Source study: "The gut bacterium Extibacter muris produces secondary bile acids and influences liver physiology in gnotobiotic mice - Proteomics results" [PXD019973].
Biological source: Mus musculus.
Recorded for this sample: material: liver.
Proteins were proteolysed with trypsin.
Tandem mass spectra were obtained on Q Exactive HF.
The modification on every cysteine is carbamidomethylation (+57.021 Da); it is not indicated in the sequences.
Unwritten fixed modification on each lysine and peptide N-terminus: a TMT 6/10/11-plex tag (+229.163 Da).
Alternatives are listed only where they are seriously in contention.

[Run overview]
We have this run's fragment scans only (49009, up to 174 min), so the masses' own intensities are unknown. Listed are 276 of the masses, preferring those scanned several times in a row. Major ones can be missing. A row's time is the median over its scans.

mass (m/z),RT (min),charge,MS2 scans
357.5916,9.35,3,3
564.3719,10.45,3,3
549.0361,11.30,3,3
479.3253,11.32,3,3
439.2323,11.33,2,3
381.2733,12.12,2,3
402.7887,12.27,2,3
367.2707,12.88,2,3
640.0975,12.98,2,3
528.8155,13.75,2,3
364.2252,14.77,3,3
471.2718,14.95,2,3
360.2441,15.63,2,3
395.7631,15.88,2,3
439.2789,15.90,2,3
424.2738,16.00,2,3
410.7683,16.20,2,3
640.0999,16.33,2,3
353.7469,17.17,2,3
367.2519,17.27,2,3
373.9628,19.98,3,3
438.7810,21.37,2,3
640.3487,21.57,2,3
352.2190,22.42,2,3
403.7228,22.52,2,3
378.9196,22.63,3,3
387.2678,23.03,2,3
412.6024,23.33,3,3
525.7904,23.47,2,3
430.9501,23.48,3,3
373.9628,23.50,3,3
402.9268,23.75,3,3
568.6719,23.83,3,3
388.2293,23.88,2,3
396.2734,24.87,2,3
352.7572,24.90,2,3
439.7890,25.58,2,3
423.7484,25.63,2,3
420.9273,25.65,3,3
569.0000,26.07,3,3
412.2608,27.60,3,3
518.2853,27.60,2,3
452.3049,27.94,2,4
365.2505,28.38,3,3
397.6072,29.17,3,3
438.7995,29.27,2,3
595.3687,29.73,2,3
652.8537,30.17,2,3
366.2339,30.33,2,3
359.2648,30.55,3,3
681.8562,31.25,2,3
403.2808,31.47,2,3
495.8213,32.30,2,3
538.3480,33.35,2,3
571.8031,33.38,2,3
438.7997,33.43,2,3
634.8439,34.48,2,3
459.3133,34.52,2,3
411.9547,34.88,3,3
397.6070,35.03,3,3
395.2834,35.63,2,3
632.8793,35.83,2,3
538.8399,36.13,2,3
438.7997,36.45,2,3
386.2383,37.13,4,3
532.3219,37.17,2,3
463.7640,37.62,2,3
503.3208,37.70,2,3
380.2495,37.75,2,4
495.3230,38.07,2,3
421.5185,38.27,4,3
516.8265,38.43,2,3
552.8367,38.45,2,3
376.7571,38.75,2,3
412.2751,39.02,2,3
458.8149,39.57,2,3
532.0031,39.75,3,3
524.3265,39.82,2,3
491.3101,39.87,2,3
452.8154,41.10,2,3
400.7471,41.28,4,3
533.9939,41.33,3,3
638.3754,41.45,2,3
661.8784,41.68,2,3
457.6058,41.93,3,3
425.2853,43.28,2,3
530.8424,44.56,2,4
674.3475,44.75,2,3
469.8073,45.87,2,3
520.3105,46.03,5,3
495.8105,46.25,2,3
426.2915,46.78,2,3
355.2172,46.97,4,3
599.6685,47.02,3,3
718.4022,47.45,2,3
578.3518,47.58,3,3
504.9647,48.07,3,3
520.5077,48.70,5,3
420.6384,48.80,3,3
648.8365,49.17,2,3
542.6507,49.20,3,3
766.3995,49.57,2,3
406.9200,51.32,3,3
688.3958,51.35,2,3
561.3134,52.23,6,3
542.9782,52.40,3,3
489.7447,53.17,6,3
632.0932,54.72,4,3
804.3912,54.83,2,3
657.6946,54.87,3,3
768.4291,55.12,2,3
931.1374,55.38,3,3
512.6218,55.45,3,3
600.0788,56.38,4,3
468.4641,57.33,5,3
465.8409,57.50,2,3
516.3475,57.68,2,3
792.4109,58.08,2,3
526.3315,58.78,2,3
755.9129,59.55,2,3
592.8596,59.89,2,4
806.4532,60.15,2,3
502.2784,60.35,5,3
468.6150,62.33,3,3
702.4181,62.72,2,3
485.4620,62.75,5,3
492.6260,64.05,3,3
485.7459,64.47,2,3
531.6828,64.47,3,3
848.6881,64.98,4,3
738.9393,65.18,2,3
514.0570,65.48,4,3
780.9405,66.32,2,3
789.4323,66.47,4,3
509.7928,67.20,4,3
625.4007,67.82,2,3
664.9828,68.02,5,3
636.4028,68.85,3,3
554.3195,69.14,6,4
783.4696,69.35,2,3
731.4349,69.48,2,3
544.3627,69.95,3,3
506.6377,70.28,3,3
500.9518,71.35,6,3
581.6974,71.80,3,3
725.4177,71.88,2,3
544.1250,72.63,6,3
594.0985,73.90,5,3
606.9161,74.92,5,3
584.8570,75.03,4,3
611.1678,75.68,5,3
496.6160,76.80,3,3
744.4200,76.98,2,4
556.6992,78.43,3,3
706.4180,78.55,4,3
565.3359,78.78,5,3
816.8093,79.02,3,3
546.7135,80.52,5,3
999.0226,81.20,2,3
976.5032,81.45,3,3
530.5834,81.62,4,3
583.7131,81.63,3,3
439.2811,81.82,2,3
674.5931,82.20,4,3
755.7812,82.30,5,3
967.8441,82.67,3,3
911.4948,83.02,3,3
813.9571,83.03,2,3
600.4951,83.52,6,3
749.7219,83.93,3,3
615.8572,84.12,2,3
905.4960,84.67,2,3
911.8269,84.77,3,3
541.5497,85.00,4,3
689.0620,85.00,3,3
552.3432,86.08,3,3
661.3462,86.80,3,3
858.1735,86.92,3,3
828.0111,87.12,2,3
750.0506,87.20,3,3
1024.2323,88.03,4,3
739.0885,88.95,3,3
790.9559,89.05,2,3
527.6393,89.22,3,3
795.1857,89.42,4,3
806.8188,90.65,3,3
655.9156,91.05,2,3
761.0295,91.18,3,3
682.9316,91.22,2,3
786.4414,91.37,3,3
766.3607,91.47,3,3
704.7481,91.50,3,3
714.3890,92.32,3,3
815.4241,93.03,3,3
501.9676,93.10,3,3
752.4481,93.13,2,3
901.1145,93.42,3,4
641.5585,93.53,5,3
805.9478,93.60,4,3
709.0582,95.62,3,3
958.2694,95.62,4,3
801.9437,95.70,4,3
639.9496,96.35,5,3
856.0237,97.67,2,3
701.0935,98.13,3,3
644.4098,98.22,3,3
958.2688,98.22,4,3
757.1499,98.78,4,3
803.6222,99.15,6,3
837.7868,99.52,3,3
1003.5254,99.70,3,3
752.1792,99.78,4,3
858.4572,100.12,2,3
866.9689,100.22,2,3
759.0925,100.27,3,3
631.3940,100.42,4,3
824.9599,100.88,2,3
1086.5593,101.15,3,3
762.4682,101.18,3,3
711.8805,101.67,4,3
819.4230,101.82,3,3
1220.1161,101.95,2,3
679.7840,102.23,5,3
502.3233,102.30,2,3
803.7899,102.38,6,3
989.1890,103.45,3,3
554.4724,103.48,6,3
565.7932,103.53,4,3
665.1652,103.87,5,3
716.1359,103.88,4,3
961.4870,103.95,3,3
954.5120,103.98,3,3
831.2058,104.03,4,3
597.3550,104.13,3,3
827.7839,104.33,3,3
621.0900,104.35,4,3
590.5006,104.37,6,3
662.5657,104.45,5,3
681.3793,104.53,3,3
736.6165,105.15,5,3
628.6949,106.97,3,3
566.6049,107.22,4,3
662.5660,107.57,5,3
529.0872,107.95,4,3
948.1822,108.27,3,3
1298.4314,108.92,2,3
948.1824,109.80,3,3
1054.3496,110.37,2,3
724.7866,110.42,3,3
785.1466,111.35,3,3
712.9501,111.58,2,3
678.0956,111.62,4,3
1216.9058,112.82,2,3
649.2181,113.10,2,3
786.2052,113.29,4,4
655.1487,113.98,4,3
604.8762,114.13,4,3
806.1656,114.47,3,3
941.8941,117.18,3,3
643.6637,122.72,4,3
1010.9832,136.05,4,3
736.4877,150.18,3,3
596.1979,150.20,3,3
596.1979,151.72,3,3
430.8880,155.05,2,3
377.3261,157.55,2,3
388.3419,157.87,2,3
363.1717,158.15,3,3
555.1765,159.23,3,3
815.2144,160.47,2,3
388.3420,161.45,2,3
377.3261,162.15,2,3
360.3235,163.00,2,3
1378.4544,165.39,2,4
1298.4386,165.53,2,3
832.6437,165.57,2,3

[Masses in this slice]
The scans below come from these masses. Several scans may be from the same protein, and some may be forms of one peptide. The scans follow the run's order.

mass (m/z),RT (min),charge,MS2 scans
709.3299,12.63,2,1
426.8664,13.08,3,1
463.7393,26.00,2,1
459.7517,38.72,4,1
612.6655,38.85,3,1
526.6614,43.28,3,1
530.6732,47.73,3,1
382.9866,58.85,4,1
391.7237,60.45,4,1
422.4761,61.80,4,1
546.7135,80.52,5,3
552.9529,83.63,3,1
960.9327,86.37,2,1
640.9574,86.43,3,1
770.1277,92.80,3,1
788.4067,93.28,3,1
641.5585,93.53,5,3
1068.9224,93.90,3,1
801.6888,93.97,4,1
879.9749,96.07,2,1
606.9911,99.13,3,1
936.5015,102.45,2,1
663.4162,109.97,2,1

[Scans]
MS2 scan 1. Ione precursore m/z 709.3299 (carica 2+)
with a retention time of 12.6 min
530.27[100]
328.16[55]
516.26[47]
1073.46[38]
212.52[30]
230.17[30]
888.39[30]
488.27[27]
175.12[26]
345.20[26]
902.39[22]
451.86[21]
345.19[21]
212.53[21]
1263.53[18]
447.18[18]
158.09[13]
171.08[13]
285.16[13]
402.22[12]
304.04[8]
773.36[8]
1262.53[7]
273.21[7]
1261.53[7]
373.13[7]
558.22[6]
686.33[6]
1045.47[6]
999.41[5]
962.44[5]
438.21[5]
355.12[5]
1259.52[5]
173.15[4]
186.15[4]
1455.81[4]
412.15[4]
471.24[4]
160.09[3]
Sequence: DGNP[+15.9949]GSDGQP[+15.9949]GR [0.75]
Explained peaks: 175.12 is y1 | 345.19 is y3 | 530.27 is y5 | 902.39 is y9 | 345.20 is b1 | 402.22 is b2 | 516.26 is b3 | 686.33 is b5 | 773.36 is b6 | 888.39 is b7 | 1073.46 is b9 | 158.09 is y1-NH3 | 328.16 is y3-NH3 | 999.41 is y10-NH3 | 488.27 is a3 | 1045.47 is a9 | 171.08 is P[+15.9949]G internal | 373.13 is P[+15.9949]GSD internal | 558.22 is P[+15.9949]GSDGQ internal | 230.17 is intact tag

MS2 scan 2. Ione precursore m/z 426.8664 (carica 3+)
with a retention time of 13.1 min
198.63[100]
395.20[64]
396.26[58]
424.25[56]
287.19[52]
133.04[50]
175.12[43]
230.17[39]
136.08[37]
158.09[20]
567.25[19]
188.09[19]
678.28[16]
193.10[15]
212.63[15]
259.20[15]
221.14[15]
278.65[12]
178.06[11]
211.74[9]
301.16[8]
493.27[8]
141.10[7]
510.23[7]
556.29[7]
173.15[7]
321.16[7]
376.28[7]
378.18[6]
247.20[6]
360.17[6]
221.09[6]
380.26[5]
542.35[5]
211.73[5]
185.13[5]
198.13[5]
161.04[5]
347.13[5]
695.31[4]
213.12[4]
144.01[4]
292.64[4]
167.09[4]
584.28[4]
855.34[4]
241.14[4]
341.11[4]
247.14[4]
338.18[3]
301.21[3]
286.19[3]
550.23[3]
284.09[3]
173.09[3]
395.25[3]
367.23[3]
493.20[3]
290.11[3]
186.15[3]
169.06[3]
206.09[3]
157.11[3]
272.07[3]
Sequence: GHCQGDGYR [0.99]
Explained peaks: 175.12 is y1 | 338.18 is y2 | 395.20 is y3 | 510.23 is y4 | 567.25 is y5 | 695.31 is y6 | 855.34 is y7 | 287.19 is b1 | 424.25 is b2 | 212.63 is b2++ | 584.28 is b3 | 292.64 is b3++ | 157.11 is y1-H2O | 158.09 is y1-NH3 | 321.16 is y2-NH3 | 378.18 is y3-NH3 | 493.20 is y4-NH3 | 550.23 is y5-NH3 | 678.28 is y6-NH3 | 259.20 is a1 | 396.26 is a2 | 556.29 is a3 | 193.10 is GY-CO internal | 221.09 is GY internal | 133.04 is imm. C(cam) | 136.08 is imm. Y | 230.17 is intact tag

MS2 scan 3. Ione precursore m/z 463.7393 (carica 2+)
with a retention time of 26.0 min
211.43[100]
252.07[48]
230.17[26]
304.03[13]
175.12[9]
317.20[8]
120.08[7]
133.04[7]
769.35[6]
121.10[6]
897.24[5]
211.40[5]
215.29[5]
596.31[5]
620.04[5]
Sequence: no confident match

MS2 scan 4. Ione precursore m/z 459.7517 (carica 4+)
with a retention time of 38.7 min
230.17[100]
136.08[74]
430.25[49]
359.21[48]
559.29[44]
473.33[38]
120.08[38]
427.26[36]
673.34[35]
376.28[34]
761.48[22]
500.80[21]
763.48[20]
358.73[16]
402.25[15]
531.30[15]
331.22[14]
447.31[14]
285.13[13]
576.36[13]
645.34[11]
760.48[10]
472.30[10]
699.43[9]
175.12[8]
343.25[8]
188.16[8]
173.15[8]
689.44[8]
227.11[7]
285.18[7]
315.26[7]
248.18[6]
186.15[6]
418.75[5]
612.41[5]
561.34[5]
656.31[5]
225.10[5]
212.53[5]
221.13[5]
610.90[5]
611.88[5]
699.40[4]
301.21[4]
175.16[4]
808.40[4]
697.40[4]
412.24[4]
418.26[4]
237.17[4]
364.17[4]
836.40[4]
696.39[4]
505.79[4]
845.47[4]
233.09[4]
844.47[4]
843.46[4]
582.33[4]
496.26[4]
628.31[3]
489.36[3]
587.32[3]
Sequence: EAENYFHSRPK [0.99]
Explained peaks: 376.28 is y1 | 473.33 is y2 | 237.17 is y2++ | 358.73 is y4++ | 427.26 is y5++ | 285.18 is y5+++ | 500.80 is y6++ | 582.33 is y7++ | 359.21 is b1 | 430.25 is b2 | 559.29 is b3 | 673.34 is b4 | 836.40 is b5 | 612.41 is y3-NH3 | 699.43 is y4-NH3 | 418.26 is y5-H2O++ | 418.75 is y5-NH3++ | 412.24 is b2-H2O | 656.31 is b4-NH3 | 331.22 is a1 | 402.25 is a2 | 531.30 is a3 | 645.34 is a4 | 808.40 is a5 | 225.10 is HS internal | 285.13 is FH internal | 120.08 is imm. F | 136.08 is imm. Y | 230.17 is intact tag

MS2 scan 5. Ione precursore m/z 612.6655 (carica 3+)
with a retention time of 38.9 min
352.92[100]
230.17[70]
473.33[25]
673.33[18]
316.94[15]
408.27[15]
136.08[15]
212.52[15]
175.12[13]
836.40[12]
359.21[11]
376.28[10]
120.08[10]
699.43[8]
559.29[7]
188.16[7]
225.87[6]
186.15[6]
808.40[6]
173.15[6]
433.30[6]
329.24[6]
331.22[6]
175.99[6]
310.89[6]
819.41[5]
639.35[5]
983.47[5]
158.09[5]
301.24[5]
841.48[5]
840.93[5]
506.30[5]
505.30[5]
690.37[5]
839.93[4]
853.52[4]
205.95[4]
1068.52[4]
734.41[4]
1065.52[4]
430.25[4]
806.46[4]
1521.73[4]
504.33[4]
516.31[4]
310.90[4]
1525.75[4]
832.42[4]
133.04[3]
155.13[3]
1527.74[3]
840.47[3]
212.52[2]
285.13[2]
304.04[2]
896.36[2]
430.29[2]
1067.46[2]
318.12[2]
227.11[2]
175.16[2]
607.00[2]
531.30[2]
The same neutral mass as scan 4, in a different charge state and at about the same time. Recurring here: that scan's b1, b2, b3, b4, b5, y1 and y2.
Sequence: EAENYFHSRPK [0.99]
Explained peaks: 376.28 is y1 | 473.33 is y2 | 853.52 is y5 | 639.35 is y8++ | 359.21 is b1 | 430.25 is b2 | 559.29 is b3 | 673.33 is b4 | 836.40 is b5 | 983.47 is b6 | 699.43 is y4-NH3 | 331.22 is a1 | 531.30 is a3 | 808.40 is a5 | 607.00 is p-NH3+++ | 120.08 is imm. F | 136.08 is imm. Y | 230.17 is intact tag

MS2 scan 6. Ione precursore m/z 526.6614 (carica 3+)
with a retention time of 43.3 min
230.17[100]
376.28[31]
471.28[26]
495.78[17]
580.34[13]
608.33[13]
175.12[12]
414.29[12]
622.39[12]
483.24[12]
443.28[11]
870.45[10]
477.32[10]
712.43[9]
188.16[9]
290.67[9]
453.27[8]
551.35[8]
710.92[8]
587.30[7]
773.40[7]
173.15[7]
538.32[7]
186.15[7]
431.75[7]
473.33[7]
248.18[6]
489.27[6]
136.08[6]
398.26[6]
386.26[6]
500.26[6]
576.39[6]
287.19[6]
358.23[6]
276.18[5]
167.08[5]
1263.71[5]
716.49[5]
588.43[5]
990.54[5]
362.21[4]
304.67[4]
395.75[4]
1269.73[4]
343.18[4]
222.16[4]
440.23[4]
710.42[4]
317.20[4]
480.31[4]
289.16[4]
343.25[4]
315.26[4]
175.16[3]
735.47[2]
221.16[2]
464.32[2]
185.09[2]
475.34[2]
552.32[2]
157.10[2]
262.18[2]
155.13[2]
Sequence: CKDAGLVK [0.90]
Explained peaks: 376.28 is y1 | 475.34 is y2 | 588.43 is y3 | 716.49 is y5 | 431.75 is b3++ | 990.54 is b5 | 495.78 is b5++ | 552.32 is b6++ | 362.21 is a1 | 230.17 is intact tag

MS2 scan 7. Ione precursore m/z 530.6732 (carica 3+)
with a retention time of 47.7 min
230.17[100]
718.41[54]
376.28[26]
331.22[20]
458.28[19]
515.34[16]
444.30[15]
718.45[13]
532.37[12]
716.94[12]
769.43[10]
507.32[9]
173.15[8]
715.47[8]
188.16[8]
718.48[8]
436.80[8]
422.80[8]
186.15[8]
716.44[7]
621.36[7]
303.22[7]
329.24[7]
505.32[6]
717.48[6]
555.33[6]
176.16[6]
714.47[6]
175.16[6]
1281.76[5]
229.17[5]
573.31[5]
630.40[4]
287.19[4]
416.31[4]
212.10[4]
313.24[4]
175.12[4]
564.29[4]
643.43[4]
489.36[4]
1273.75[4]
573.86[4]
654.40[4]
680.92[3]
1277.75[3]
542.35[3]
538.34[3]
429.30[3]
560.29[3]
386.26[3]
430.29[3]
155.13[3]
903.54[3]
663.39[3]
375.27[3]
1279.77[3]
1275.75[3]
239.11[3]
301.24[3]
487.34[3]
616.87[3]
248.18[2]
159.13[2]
Sequence: TLAKPNMK [0.99]
Explained peaks: 376.28 is y1 | 507.32 is y2 | 621.36 is y3 | 718.41 is y4 | 538.34 is y5++ | 573.86 is y6++ | 630.40 is y7++ | 331.22 is b1 | 444.30 is b2 | 515.34 is b3 | 436.80 is b4++ | 542.35 is b6++ | 303.22 is a1 | 416.31 is a2 | 487.34 is a3 | 230.17 is intact tag
Apparently also in the isolation window: VEPVDASGTEK, charge 3, m/z 530.63; its peaks: 458.28 is b2 | 505.32 is y2 | 555.33 is b3 | 654.40 is b4 | 663.39 is y4 | 769.43 is b5

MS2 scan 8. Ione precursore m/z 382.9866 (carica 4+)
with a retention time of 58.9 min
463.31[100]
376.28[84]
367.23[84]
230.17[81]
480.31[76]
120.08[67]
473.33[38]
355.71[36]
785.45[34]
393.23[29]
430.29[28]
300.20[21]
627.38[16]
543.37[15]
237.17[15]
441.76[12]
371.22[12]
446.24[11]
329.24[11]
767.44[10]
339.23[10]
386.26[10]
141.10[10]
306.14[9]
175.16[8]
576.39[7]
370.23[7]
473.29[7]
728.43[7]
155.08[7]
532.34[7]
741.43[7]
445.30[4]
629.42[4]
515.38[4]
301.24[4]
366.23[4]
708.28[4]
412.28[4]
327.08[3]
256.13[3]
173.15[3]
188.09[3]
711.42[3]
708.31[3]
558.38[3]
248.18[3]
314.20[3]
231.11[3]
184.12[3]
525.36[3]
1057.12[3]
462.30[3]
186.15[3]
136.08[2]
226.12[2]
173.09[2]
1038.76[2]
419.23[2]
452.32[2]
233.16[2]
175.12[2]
Sequence: HLFTGPALSK [0.99]
Explained peaks: 376.28 is y1 | 463.31 is y2 | 576.39 is y3 | 367.23 is b1 | 184.12 is b1++ | 480.31 is b2 | 627.38 is b3 | 314.20 is b3++ | 728.43 is b4 | 785.45 is b5 | 393.23 is b5++ | 441.76 is b6++ | 445.30 is y2-H2O | 558.38 is y3-H2O | 629.42 is y4-H2O | 462.30 is b2-H2O | 355.71 is b4-H2O++ | 767.44 is b5-H2O | 339.23 is a1 | 452.32 is a2 | 155.08 is GP internal | 226.12 is GPA internal | 256.13 is TGP internal | 306.14 is FTG internal | 419.23 is LFTG internal | 120.08 is imm. F | 230.17 is intact tag

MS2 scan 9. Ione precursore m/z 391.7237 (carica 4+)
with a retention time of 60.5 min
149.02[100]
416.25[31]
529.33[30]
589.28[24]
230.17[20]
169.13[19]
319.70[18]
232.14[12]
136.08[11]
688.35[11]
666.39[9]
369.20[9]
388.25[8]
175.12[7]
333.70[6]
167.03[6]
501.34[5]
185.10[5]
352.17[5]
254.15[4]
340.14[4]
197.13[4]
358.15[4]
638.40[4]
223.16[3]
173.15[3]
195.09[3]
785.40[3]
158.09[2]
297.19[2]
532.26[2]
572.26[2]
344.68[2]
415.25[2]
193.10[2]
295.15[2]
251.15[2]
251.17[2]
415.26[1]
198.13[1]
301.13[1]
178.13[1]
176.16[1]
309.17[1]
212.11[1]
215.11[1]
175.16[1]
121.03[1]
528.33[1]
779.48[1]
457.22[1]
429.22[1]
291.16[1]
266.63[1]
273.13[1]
Sequence: WLHLPVGYHGR [0.99]
Explained peaks: 175.12 is y1 | 232.14 is y2 | 369.20 is y3 | 185.10 is y3++ | 532.26 is y4 | 266.63 is y4++ | 589.28 is y5 | 295.15 is y5++ | 688.35 is y6 | 344.68 is y6++ | 785.40 is y7 | 416.25 is b1 | 529.33 is b2 | 666.39 is b3 | 333.70 is b3++ | 779.48 is b4 | 158.09 is y1-NH3 | 215.11 is y2-NH3 | 352.17 is y3-NH3 | 572.26 is y5-NH3 | 388.25 is a1 | 501.34 is a2 | 638.40 is a3 | 169.13 is PV-CO internal | 195.09 is HG internal | 197.13 is PV internal | 223.16 is LH-CO internal | 251.15 is LH internal | 254.15 is PVG internal | 273.13 is YH-CO internal | 301.13 is YH internal | 358.15 is GYH internal | 457.22 is VGYH internal | 136.08 is imm. Y | 230.17 is intact tag

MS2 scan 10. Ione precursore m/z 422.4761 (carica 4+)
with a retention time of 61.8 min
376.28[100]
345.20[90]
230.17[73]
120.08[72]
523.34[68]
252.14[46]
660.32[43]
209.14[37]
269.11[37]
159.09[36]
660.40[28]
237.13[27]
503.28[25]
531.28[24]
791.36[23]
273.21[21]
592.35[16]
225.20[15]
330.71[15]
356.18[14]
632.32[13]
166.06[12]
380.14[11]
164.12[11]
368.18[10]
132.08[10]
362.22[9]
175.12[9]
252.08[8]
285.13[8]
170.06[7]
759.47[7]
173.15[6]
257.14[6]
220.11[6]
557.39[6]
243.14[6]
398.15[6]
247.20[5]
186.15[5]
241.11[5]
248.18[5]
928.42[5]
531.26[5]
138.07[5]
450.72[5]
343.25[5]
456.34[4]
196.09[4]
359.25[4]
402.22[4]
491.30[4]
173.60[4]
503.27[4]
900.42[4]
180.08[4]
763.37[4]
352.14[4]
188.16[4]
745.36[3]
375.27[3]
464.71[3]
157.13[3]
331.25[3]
Sequence: DWEMHVHFK [0.99]
Explained peaks: 376.28 is y1 | 523.34 is y2 | 660.40 is y3 | 330.71 is y3++ | 759.47 is y4 | 345.20 is b1 | 531.28 is b2 | 660.32 is b3 | 791.36 is b4 | 928.42 is b5 | 464.71 is b5++ | 359.25 is y1-NH3 | 503.28 is a2 | 632.32 is a3 | 763.37 is a4 | 900.42 is a5 | 209.14 is HV-CO internal | 237.13 is HV internal | 241.11 is MH-CO internal | 257.14 is HF-CO internal | 269.11 is MH internal | 285.13 is HF internal | 368.18 is MHV internal | 380.14 is EMH-H2O internal | 398.15 is EMH internal | 120.08 is imm. F | 159.09 is imm. W | 230.17 is intact tag

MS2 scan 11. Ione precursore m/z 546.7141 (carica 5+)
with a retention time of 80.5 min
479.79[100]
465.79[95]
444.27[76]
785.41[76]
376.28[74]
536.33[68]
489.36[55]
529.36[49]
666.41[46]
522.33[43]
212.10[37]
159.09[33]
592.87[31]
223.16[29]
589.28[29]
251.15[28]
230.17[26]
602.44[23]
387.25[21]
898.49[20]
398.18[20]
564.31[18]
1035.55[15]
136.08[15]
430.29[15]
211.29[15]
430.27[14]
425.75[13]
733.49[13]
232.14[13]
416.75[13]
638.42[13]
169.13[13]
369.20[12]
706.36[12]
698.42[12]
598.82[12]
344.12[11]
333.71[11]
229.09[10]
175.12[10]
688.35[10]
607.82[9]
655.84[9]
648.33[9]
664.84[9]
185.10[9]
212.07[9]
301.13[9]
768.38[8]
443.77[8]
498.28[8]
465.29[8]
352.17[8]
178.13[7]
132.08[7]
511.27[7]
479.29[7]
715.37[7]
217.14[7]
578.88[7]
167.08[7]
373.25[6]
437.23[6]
Against scan 9, this peptide measures about 1165.67 Da heavier. The peaks in common include that scan's y1, y2, y3, y3++, y5, y6 and y7.
Sequence: GKENALLPNWLHLPVGYHGR [0.99]
Explained peaks: 175.12 is y1 | 232.14 is y2 | 369.20 is y3 | 185.10 is y3++ | 589.28 is y5 | 688.35 is y6 | 785.41 is y7 | 898.49 is y8 | 1035.55 is y9 | 387.25 is b3++ | 444.27 is b4++ | 479.79 is b5++ | 536.33 is b6++ | 592.87 is b7++ | 698.42 is b9++ | 352.17 is y3-NH3 | 768.38 is y7-NH3 | 398.18 is PNW internal | 437.23 is WLH internal | 511.27 is LPNW internal | 648.33 is PNWLH internal | 136.08 is imm. Y | 159.09 is imm. W | 230.17 is intact tag

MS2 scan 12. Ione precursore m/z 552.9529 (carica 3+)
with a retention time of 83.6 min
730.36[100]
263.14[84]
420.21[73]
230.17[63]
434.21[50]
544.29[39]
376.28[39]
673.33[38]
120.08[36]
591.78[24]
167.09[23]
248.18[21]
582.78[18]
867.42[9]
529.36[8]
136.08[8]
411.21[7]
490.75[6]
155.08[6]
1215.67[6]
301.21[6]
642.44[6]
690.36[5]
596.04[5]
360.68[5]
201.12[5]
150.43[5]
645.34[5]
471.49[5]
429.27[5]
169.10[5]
Sequence: AQDEGHLSDIVPF [0.99]
Explained peaks: 263.14 is y2 | 301.21 is b1 | 429.27 is b2 | 544.29 is b3 | 673.33 is b4 | 730.36 is b5 | 867.42 is b6 | 434.21 is b6++ | 490.75 is b7++ | 591.78 is b9++ | 582.78 is b9-H2O++ | 645.34 is a4 | 201.12 is LS internal | 120.08 is imm. F | 230.17 is intact tag

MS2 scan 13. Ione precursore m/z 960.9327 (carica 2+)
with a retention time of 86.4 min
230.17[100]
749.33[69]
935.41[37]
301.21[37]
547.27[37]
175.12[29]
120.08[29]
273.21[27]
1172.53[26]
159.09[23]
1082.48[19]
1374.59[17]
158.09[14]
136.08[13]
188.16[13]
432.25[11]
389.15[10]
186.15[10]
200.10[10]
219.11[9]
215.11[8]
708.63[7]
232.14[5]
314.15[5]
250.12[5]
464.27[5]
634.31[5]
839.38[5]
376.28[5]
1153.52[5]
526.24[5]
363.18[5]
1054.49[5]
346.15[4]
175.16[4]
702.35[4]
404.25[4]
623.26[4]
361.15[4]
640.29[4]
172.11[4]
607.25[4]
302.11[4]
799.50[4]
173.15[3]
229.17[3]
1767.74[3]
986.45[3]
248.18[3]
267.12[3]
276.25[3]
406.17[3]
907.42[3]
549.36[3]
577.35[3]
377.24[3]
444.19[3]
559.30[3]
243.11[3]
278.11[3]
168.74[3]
Sequence: AMDSDWFAQNYMGR [0.99]
Explained peaks: 175.12 is y1 | 232.14 is y2 | 363.18 is y3 | 526.24 is y4 | 640.29 is y5 | 839.38 is y7 | 986.45 is y8 | 1172.53 is y9 | 1374.59 is y11 | 301.21 is b1 | 432.25 is b2 | 547.27 is b3 | 634.31 is b4 | 749.33 is b5 | 935.41 is b6 | 1082.48 is b7 | 1153.52 is b8 | 158.09 is y1-NH3 | 215.11 is y2-NH3 | 346.15 is y3-NH3 | 623.26 is y5-NH3 | 273.21 is a1 | 404.25 is a2 | 907.42 is a6 | 1054.49 is a7 | 172.11 is AQ-CO internal | 200.10 is AQ internal | 219.11 is FA internal | 243.11 is QN internal | 250.12 is NY-CO internal | 278.11 is NY internal | 302.11 is DW internal | 314.15 is AQN internal | 389.15 is SDW internal | 406.17 is QNY internal | 120.08 is imm. F | 136.08 is imm. Y | 159.09 is imm. W | 230.17 is intact tag

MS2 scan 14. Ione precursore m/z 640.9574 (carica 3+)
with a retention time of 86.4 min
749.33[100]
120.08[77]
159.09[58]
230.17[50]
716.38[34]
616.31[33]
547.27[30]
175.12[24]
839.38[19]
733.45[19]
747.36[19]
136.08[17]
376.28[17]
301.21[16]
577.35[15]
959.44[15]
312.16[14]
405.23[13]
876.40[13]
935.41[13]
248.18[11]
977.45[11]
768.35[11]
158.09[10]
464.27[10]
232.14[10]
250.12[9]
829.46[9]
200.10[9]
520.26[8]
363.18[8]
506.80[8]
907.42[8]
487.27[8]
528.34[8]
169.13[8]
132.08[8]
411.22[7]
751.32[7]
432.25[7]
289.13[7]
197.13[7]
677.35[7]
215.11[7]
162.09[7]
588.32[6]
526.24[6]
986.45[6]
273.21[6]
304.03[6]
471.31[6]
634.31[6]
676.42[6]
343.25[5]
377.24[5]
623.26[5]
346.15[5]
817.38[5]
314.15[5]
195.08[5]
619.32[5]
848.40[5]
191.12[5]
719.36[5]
The same neutral mass as scan 13, at another charge and at about the same time. Shared peaks include that scan's b5, b6, y1, y2, y3, y4, y7 and y8.
Sequence: AMDSDWFAQNYMGR [0.99]
Explained peaks: 175.12 is y1 | 232.14 is y2 | 363.18 is y3 | 526.24 is y4 | 768.35 is y6 | 839.38 is y7 | 986.45 is y8 | 301.21 is b1 | 432.25 is b2 | 547.27 is b3 | 634.31 is b4 | 749.33 is b5 | 935.41 is b6 | 158.09 is y1-NH3 | 215.11 is y2-NH3 | 346.15 is y3-NH3 | 623.26 is y5-NH3 | 751.32 is y6-NH3 | 273.21 is a1 | 907.42 is a6 | 200.10 is AQ internal | 314.15 is AQN internal | 120.08 is imm. F | 136.08 is imm. Y | 159.09 is imm. W | 230.17 is intact tag

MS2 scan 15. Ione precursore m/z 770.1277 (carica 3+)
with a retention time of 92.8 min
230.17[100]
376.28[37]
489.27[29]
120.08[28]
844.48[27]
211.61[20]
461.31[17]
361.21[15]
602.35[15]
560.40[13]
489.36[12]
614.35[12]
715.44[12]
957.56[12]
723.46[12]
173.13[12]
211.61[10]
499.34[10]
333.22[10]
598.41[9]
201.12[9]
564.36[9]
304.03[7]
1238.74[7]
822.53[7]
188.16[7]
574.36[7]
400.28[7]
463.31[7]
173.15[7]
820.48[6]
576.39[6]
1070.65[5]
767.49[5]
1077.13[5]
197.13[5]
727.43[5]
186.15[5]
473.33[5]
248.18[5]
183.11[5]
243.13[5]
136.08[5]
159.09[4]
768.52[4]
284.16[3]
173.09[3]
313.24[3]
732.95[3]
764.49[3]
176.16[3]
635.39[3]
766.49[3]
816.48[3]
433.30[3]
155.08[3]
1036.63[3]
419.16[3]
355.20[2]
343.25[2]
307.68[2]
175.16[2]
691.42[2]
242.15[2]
Sequence: MQLLEIITTDKTSK [0.99]
Explained peaks: 376.28 is y1 | 463.31 is y2 | 564.36 is y3 | 461.31 is y4++ | 1238.74 is y7 | 732.95 is y9++ | 361.21 is b1 | 489.27 is b2 | 602.35 is b3 | 715.44 is b4 | 844.48 is b5 | 957.56 is b6 | 1070.65 is b7 | 333.22 is a1 | 574.36 is a3 | 816.48 is a5 | 230.17 is intact tag

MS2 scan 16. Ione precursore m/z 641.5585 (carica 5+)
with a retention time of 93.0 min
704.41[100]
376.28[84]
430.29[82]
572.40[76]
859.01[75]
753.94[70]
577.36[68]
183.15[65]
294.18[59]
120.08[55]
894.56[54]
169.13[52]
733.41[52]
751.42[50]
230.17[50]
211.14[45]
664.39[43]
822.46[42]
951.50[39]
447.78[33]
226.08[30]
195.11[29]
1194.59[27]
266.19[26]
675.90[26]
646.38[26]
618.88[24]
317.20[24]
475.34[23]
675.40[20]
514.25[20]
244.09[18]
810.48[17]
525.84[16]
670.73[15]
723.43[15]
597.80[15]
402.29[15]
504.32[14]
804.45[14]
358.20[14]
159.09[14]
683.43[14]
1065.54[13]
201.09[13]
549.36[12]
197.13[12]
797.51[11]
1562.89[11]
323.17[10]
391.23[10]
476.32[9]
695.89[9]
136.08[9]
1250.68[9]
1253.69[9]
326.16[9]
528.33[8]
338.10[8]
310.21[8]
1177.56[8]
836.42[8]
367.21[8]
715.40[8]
Sequence: SLFSSAENEPPVPLVGNWRPPQPVK [0.99]
Explained peaks: 376.28 is y1 | 475.34 is y2 | 572.40 is y3 | 797.51 is y5 | 894.56 is y6 | 447.78 is y6++ | 525.84 is y7++ | 618.88 is y8++ | 675.90 is y9++ | 704.41 is y10++ | 753.94 is y11++ | 810.48 is y12++ | 859.01 is y13++ | 670.73 is y16+++ | 317.20 is b1 | 430.29 is b2 | 577.36 is b3 | 664.39 is b4 | 751.42 is b5 | 822.46 is b6 | 951.50 is b7 | 1065.54 is b8 | 1194.59 is b9 | 683.43 is y4-NH3 | 695.89 is y10-NH3++ | 646.38 is b4-H2O | 733.41 is b5-H2O | 804.45 is b6-H2O | 1177.56 is b9-NH3 | 402.29 is a2 | 549.36 is a3 | 723.43 is a5 | 169.13 is PV-CO internal | 183.15 is PL-CO internal | 195.11 is PP internal | 197.13 is PV internal | 201.09 is AE internal | 211.14 is PL internal | 226.08 is EN-H2O internal | 244.09 is EN internal | 294.18 is PPV internal | 310.21 is VPL internal | 323.17 is PPQ internal | 391.23 is PPVP internal | 504.32 is PPVPL internal | 514.25 is GNWR internal | 120.08 is imm. F | 159.09 is imm. W | 230.17 is intact tag

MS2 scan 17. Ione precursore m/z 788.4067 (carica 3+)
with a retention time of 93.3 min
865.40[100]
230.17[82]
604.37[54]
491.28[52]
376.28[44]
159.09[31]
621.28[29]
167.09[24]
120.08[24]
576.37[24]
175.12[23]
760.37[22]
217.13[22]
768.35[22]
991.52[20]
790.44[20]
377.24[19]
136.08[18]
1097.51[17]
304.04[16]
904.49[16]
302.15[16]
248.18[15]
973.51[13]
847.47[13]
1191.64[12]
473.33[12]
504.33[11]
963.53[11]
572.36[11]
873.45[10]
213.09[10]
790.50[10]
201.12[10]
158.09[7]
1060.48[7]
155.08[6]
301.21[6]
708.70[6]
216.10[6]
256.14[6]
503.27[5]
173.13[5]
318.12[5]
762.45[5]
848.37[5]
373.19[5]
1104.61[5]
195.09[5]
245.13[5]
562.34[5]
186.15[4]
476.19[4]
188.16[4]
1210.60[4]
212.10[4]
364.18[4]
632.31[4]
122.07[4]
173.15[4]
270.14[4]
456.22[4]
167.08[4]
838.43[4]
Sequence: FNIWGGSLSLGHPFGATGCR [0.90]
Explained peaks: 175.12 is y1 | 621.28 is y6 | 768.35 is y7 | 865.40 is y8 | 377.24 is b1 | 491.28 is b2 | 604.37 is b3 | 790.44 is b4 | 847.47 is b5 | 904.49 is b6 | 991.52 is b7 | 1104.61 is b8 | 1191.64 is b9 | 158.09 is y1-NH3 | 318.12 is y2-NH3 | 476.19 is y4-NH3 | 848.37 is y8-NH3 | 973.51 is b7-H2O | 576.37 is a3 | 762.45 is a4 | 963.53 is a7 | 167.09 is GH-CO internal | 173.13 is SL-CO internal | 195.09 is GH internal | 201.12 is SL internal | 217.13 is PF-CO internal | 245.13 is PF internal | 302.15 is PFG internal | 373.19 is PFGA internal | 120.08 is imm. F | 159.09 is imm. W | 230.17 is intact tag

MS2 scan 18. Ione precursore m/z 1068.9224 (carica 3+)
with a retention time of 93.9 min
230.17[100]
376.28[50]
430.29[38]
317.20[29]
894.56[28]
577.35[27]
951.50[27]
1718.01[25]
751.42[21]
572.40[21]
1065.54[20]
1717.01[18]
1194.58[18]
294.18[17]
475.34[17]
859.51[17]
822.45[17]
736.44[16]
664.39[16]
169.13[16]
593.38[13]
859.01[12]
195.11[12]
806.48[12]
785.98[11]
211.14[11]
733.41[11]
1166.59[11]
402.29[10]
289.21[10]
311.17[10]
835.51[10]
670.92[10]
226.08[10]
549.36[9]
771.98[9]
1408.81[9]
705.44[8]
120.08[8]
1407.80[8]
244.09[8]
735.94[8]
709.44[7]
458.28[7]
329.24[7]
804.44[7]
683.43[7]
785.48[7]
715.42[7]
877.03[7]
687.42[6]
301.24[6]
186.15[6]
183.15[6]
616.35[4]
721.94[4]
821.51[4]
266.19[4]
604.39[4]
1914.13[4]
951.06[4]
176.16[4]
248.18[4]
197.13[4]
Sequence: SLFSSAENEPPVPLVGNWRPPQPVK picked at isotope +1 [0.75]
Explained peaks: 376.28 is y1 | 475.34 is y2 | 572.40 is y3 | 894.56 is y6 | 1407.80 is y10 | 1717.01 is y13 | 859.01 is y13++ | 317.20 is b1 | 430.29 is b2 | 577.35 is b3 | 664.39 is b4 | 751.42 is b5 | 822.45 is b6 | 951.50 is b7 | 1065.54 is b8 | 1194.58 is b9 | 683.43 is y4-NH3 | 733.41 is b5-H2O | 804.44 is b6-H2O | 289.21 is a1 | 402.29 is a2 | 549.36 is a3 | 1166.59 is a9 | 169.13 is PV-CO internal | 183.15 is PL-CO internal | 195.11 is PP internal | 197.13 is PV internal | 211.14 is PL internal | 226.08 is EN-H2O internal | 244.09 is EN internal | 294.18 is PPV internal | 120.08 is imm. F | 230.17 is intact tag | 859.51 is y13++ 13C | 1408.81 is y10 13C | 1718.01 is y13 13C

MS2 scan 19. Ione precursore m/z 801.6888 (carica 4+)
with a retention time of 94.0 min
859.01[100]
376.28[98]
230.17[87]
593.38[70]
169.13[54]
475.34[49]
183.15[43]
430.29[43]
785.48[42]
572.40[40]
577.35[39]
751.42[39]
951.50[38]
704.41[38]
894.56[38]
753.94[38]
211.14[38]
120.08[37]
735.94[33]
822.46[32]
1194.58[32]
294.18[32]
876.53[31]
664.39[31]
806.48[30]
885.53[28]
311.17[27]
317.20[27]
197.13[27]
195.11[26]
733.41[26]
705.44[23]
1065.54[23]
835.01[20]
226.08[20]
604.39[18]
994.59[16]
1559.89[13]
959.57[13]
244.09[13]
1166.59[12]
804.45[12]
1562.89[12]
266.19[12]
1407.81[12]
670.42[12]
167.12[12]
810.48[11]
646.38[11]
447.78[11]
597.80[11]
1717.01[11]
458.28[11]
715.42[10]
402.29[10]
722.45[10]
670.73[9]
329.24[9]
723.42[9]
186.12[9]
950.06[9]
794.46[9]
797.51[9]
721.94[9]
Same neutral mass as scan 16, at another charge. The peaks in common include that scan's y5, y6, y6++, y10++, y11++, y12++, y13++ and y16+++.
Sequence: SLFSSAENEPPVPLVGNWRPPQPVK [0.90]
Explained peaks: 376.28 is y1 | 475.34 is y2 | 572.40 is y3 | 797.51 is y5 | 894.56 is y6 | 447.78 is y6++ | 1407.81 is y10 | 704.41 is y10++ | 753.94 is y11++ | 810.48 is y12++ | 1717.01 is y13 | 859.01 is y13++ | 670.73 is y16+++ | 317.20 is b1 | 430.29 is b2 | 577.35 is b3 | 664.39 is b4 | 751.42 is b5 | 822.46 is b6 | 951.50 is b7 | 1065.54 is b8 | 1194.58 is b9 | 646.38 is b4-H2O | 733.41 is b5-H2O | 804.45 is b6-H2O | 402.29 is a2 | 723.42 is a5 | 794.46 is a6 | 1166.59 is a9 | 167.12 is PP-CO internal | 169.13 is PV-CO internal | 183.15 is PL-CO internal | 195.11 is PP internal | 197.13 is PV internal | 211.14 is PL internal | 226.08 is EN-H2O internal | 244.09 is EN internal | 294.18 is PPV internal | 120.08 is imm. F | 230.17 is intact tag

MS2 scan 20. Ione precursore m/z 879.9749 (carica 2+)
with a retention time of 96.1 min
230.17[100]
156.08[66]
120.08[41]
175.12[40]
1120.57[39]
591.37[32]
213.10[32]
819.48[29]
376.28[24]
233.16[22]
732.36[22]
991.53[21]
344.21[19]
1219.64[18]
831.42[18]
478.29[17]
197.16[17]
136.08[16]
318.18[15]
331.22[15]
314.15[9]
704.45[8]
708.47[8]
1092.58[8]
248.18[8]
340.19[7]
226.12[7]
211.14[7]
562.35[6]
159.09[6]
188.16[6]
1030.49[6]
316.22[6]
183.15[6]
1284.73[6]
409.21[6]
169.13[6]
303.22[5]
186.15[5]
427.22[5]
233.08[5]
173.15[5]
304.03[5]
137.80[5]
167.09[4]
Sequence: TFLLDGDEVIITGH [0.99]
Explained peaks: 156.08 is y1 | 213.10 is y2 | 314.15 is y3 | 331.22 is b1 | 478.29 is b2 | 591.37 is b3 | 704.45 is b4 | 819.48 is b5 | 991.53 is b7 | 1120.57 is b8 | 1219.64 is b9 | 303.22 is a1 | 1092.58 is a8 | 120.08 is imm. F | 230.17 is intact tag

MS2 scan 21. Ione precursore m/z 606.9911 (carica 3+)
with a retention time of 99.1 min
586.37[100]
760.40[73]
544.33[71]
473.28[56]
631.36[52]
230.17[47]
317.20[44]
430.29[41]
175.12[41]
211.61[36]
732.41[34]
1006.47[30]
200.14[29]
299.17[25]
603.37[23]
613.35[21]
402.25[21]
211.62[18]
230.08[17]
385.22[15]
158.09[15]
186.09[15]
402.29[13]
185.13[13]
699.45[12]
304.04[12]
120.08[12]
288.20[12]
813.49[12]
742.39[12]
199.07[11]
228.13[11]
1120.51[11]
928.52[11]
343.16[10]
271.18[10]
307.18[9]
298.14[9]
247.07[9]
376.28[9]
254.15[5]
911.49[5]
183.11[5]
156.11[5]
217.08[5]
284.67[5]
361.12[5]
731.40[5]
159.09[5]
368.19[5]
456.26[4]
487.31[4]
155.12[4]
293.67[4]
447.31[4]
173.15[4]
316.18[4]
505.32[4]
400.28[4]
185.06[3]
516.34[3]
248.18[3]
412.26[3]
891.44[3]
Sequence: SLNSEMDNILANLR [0.99]
Explained peaks: 175.12 is y1 | 288.20 is y2 | 402.25 is y3 | 473.28 is y4 | 586.37 is y5 | 699.45 is y6 | 813.49 is y7 | 928.52 is y8 | 317.20 is b1 | 430.29 is b2 | 544.33 is b3 | 631.36 is b4 | 760.40 is b5 | 891.44 is b6 | 1006.47 is b7 | 1120.51 is b8 | 158.09 is y1-NH3 | 271.18 is y2-NH3 | 385.22 is y3-NH3 | 456.26 is y4-NH3 | 911.49 is y8-NH3 | 613.35 is b4-H2O | 742.39 is b5-H2O | 402.29 is a2 | 516.34 is a3 | 603.37 is a4 | 732.41 is a5 | 185.13 is LA internal | 186.09 is AN internal | 199.07 is SE-H2O internal | 200.14 is LN-CO internal | 217.08 is SE internal | 228.13 is LN internal | 230.08 is DN internal | 247.07 is MD internal | 299.17 is LAN internal | 343.16 is DNI internal | 361.12 is MDN internal | 412.26 is NILA internal | 230.17 is intact tag

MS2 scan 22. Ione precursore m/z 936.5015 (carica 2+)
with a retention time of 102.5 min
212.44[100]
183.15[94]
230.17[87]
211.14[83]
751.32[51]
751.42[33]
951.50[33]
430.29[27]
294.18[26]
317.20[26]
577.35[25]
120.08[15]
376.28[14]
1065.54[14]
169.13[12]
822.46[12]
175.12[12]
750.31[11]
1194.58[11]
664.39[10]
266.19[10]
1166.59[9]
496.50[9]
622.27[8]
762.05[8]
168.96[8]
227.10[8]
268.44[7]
Relative to scan 19, this peptide measures about 1331.74 Da lighter. Recurring here: that scan's b2, b3, b4, b5, b6, b7, b8 and b9.
Sequence: SLFSSAENEPPVPLVG [0.99]
Explained peaks: 317.20 is b1 | 430.29 is b2 | 577.35 is b3 | 664.39 is b4 | 751.42 is b5 | 822.46 is b6 | 951.50 is b7 | 1065.54 is b8 | 1194.58 is b9 | 1166.59 is a9 | 294.18 is PPV internal | 120.08 is imm. F | 230.17 is intact tag

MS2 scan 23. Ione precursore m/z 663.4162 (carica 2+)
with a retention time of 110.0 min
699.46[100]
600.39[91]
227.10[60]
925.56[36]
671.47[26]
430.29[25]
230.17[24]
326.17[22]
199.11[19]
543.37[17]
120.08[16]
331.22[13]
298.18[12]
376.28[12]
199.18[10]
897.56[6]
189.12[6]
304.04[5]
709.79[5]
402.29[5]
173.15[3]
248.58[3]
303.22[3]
Sequence: TVLGVPEVLLG [0.99]
Explained peaks: 189.12 is y2 | 331.22 is b1 | 430.29 is b2 | 543.37 is b3 | 600.39 is b4 | 699.46 is b5 | 925.56 is b7 | 303.22 is a1 | 402.29 is a2 | 671.47 is a5 | 897.56 is a7 | 199.11 is PE-CO internal | 227.10 is PE internal | 326.17 is VPE internal | 230.17 is intact tag

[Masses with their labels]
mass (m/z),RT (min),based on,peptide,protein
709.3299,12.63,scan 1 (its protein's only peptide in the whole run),DGNP[+15.9949]GSDGQP[+15.9949]GR (uncertain),"Col3a1, if the peptide is right (rests on one peptide)"
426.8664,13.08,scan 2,GHCQGDGYR,Fah
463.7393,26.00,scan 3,unknown,-
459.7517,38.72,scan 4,EAENYFHSRPK,Pnpo
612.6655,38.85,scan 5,EAENYFHSRPK,Pnpo
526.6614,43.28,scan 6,CKDAGLVK,Akr1c13 (or a close relative)
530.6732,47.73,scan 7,TLAKPNMK,Hadhb
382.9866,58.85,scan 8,HLFTGPALSK,Fah
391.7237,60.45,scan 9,WLHLPVGYHGR,Fah
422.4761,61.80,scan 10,DWEMHVHFK,Lman2
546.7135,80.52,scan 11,GKENALLPNWLHLPVGYHGR,Fah
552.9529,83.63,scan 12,AQDEGHLSDIVPF,Hadhb
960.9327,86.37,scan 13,AMDSDWFAQNYMGR,Hadhb
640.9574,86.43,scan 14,AMDSDWFAQNYMGR,Hadhb
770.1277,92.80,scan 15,MQLLEIITTDKTSK,Hadha
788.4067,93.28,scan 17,FNIWGGSLSLGHPFGATGCR,Hadhb
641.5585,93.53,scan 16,SLFSSAENEPPVPLVGNWRPPQPVK,Ca3
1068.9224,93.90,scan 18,SLFSSAENEPPVPLVGNWRPPQPVK picked at isotope +1 (uncertain),"Ca3, if the peptide is right"
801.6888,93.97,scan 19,SLFSSAENEPPVPLVGNWRPPQPVK,Ca3
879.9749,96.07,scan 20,TFLLDGDEVIITGH,Fah
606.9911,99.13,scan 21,SLNSEMDNILANLR,Hadha
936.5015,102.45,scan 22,SLFSSAENEPPVPLVG,Ca3
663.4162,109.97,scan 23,TVLGVPEVLLG,Hadha

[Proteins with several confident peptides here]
- Scans 2, 8, 9, 11 and 20: 5 peptides of Fumarylacetoacetase (Fah, P35505). These scans cover residues 48-57, 143-162 and 382-402 of its 419 residues.
- Scans 7, 12, 13, 14 and 17: 4 peptides of Trifunctional enzyme subunit beta, mitochondrial (Hadhb, Q99JY0). These scans cover residues 46-53, 256-268, 393-406 and 418-437 of its 475 residues.
- Scans 15, 21 and 23: 3 peptides of Trifunctional enzyme subunit alpha, mitochondrial (Hadha, Q8BMS1). These scans cover residues 167-177, 506-519 and 647-660 of its 763 residues.
- Scans 16, 19 and 22: 2 peptides of Carbonic anhydrase 3 (Ca3, P16015). These scans cover residues 227-251 of its 260 residues. Scan 18 may belong here too.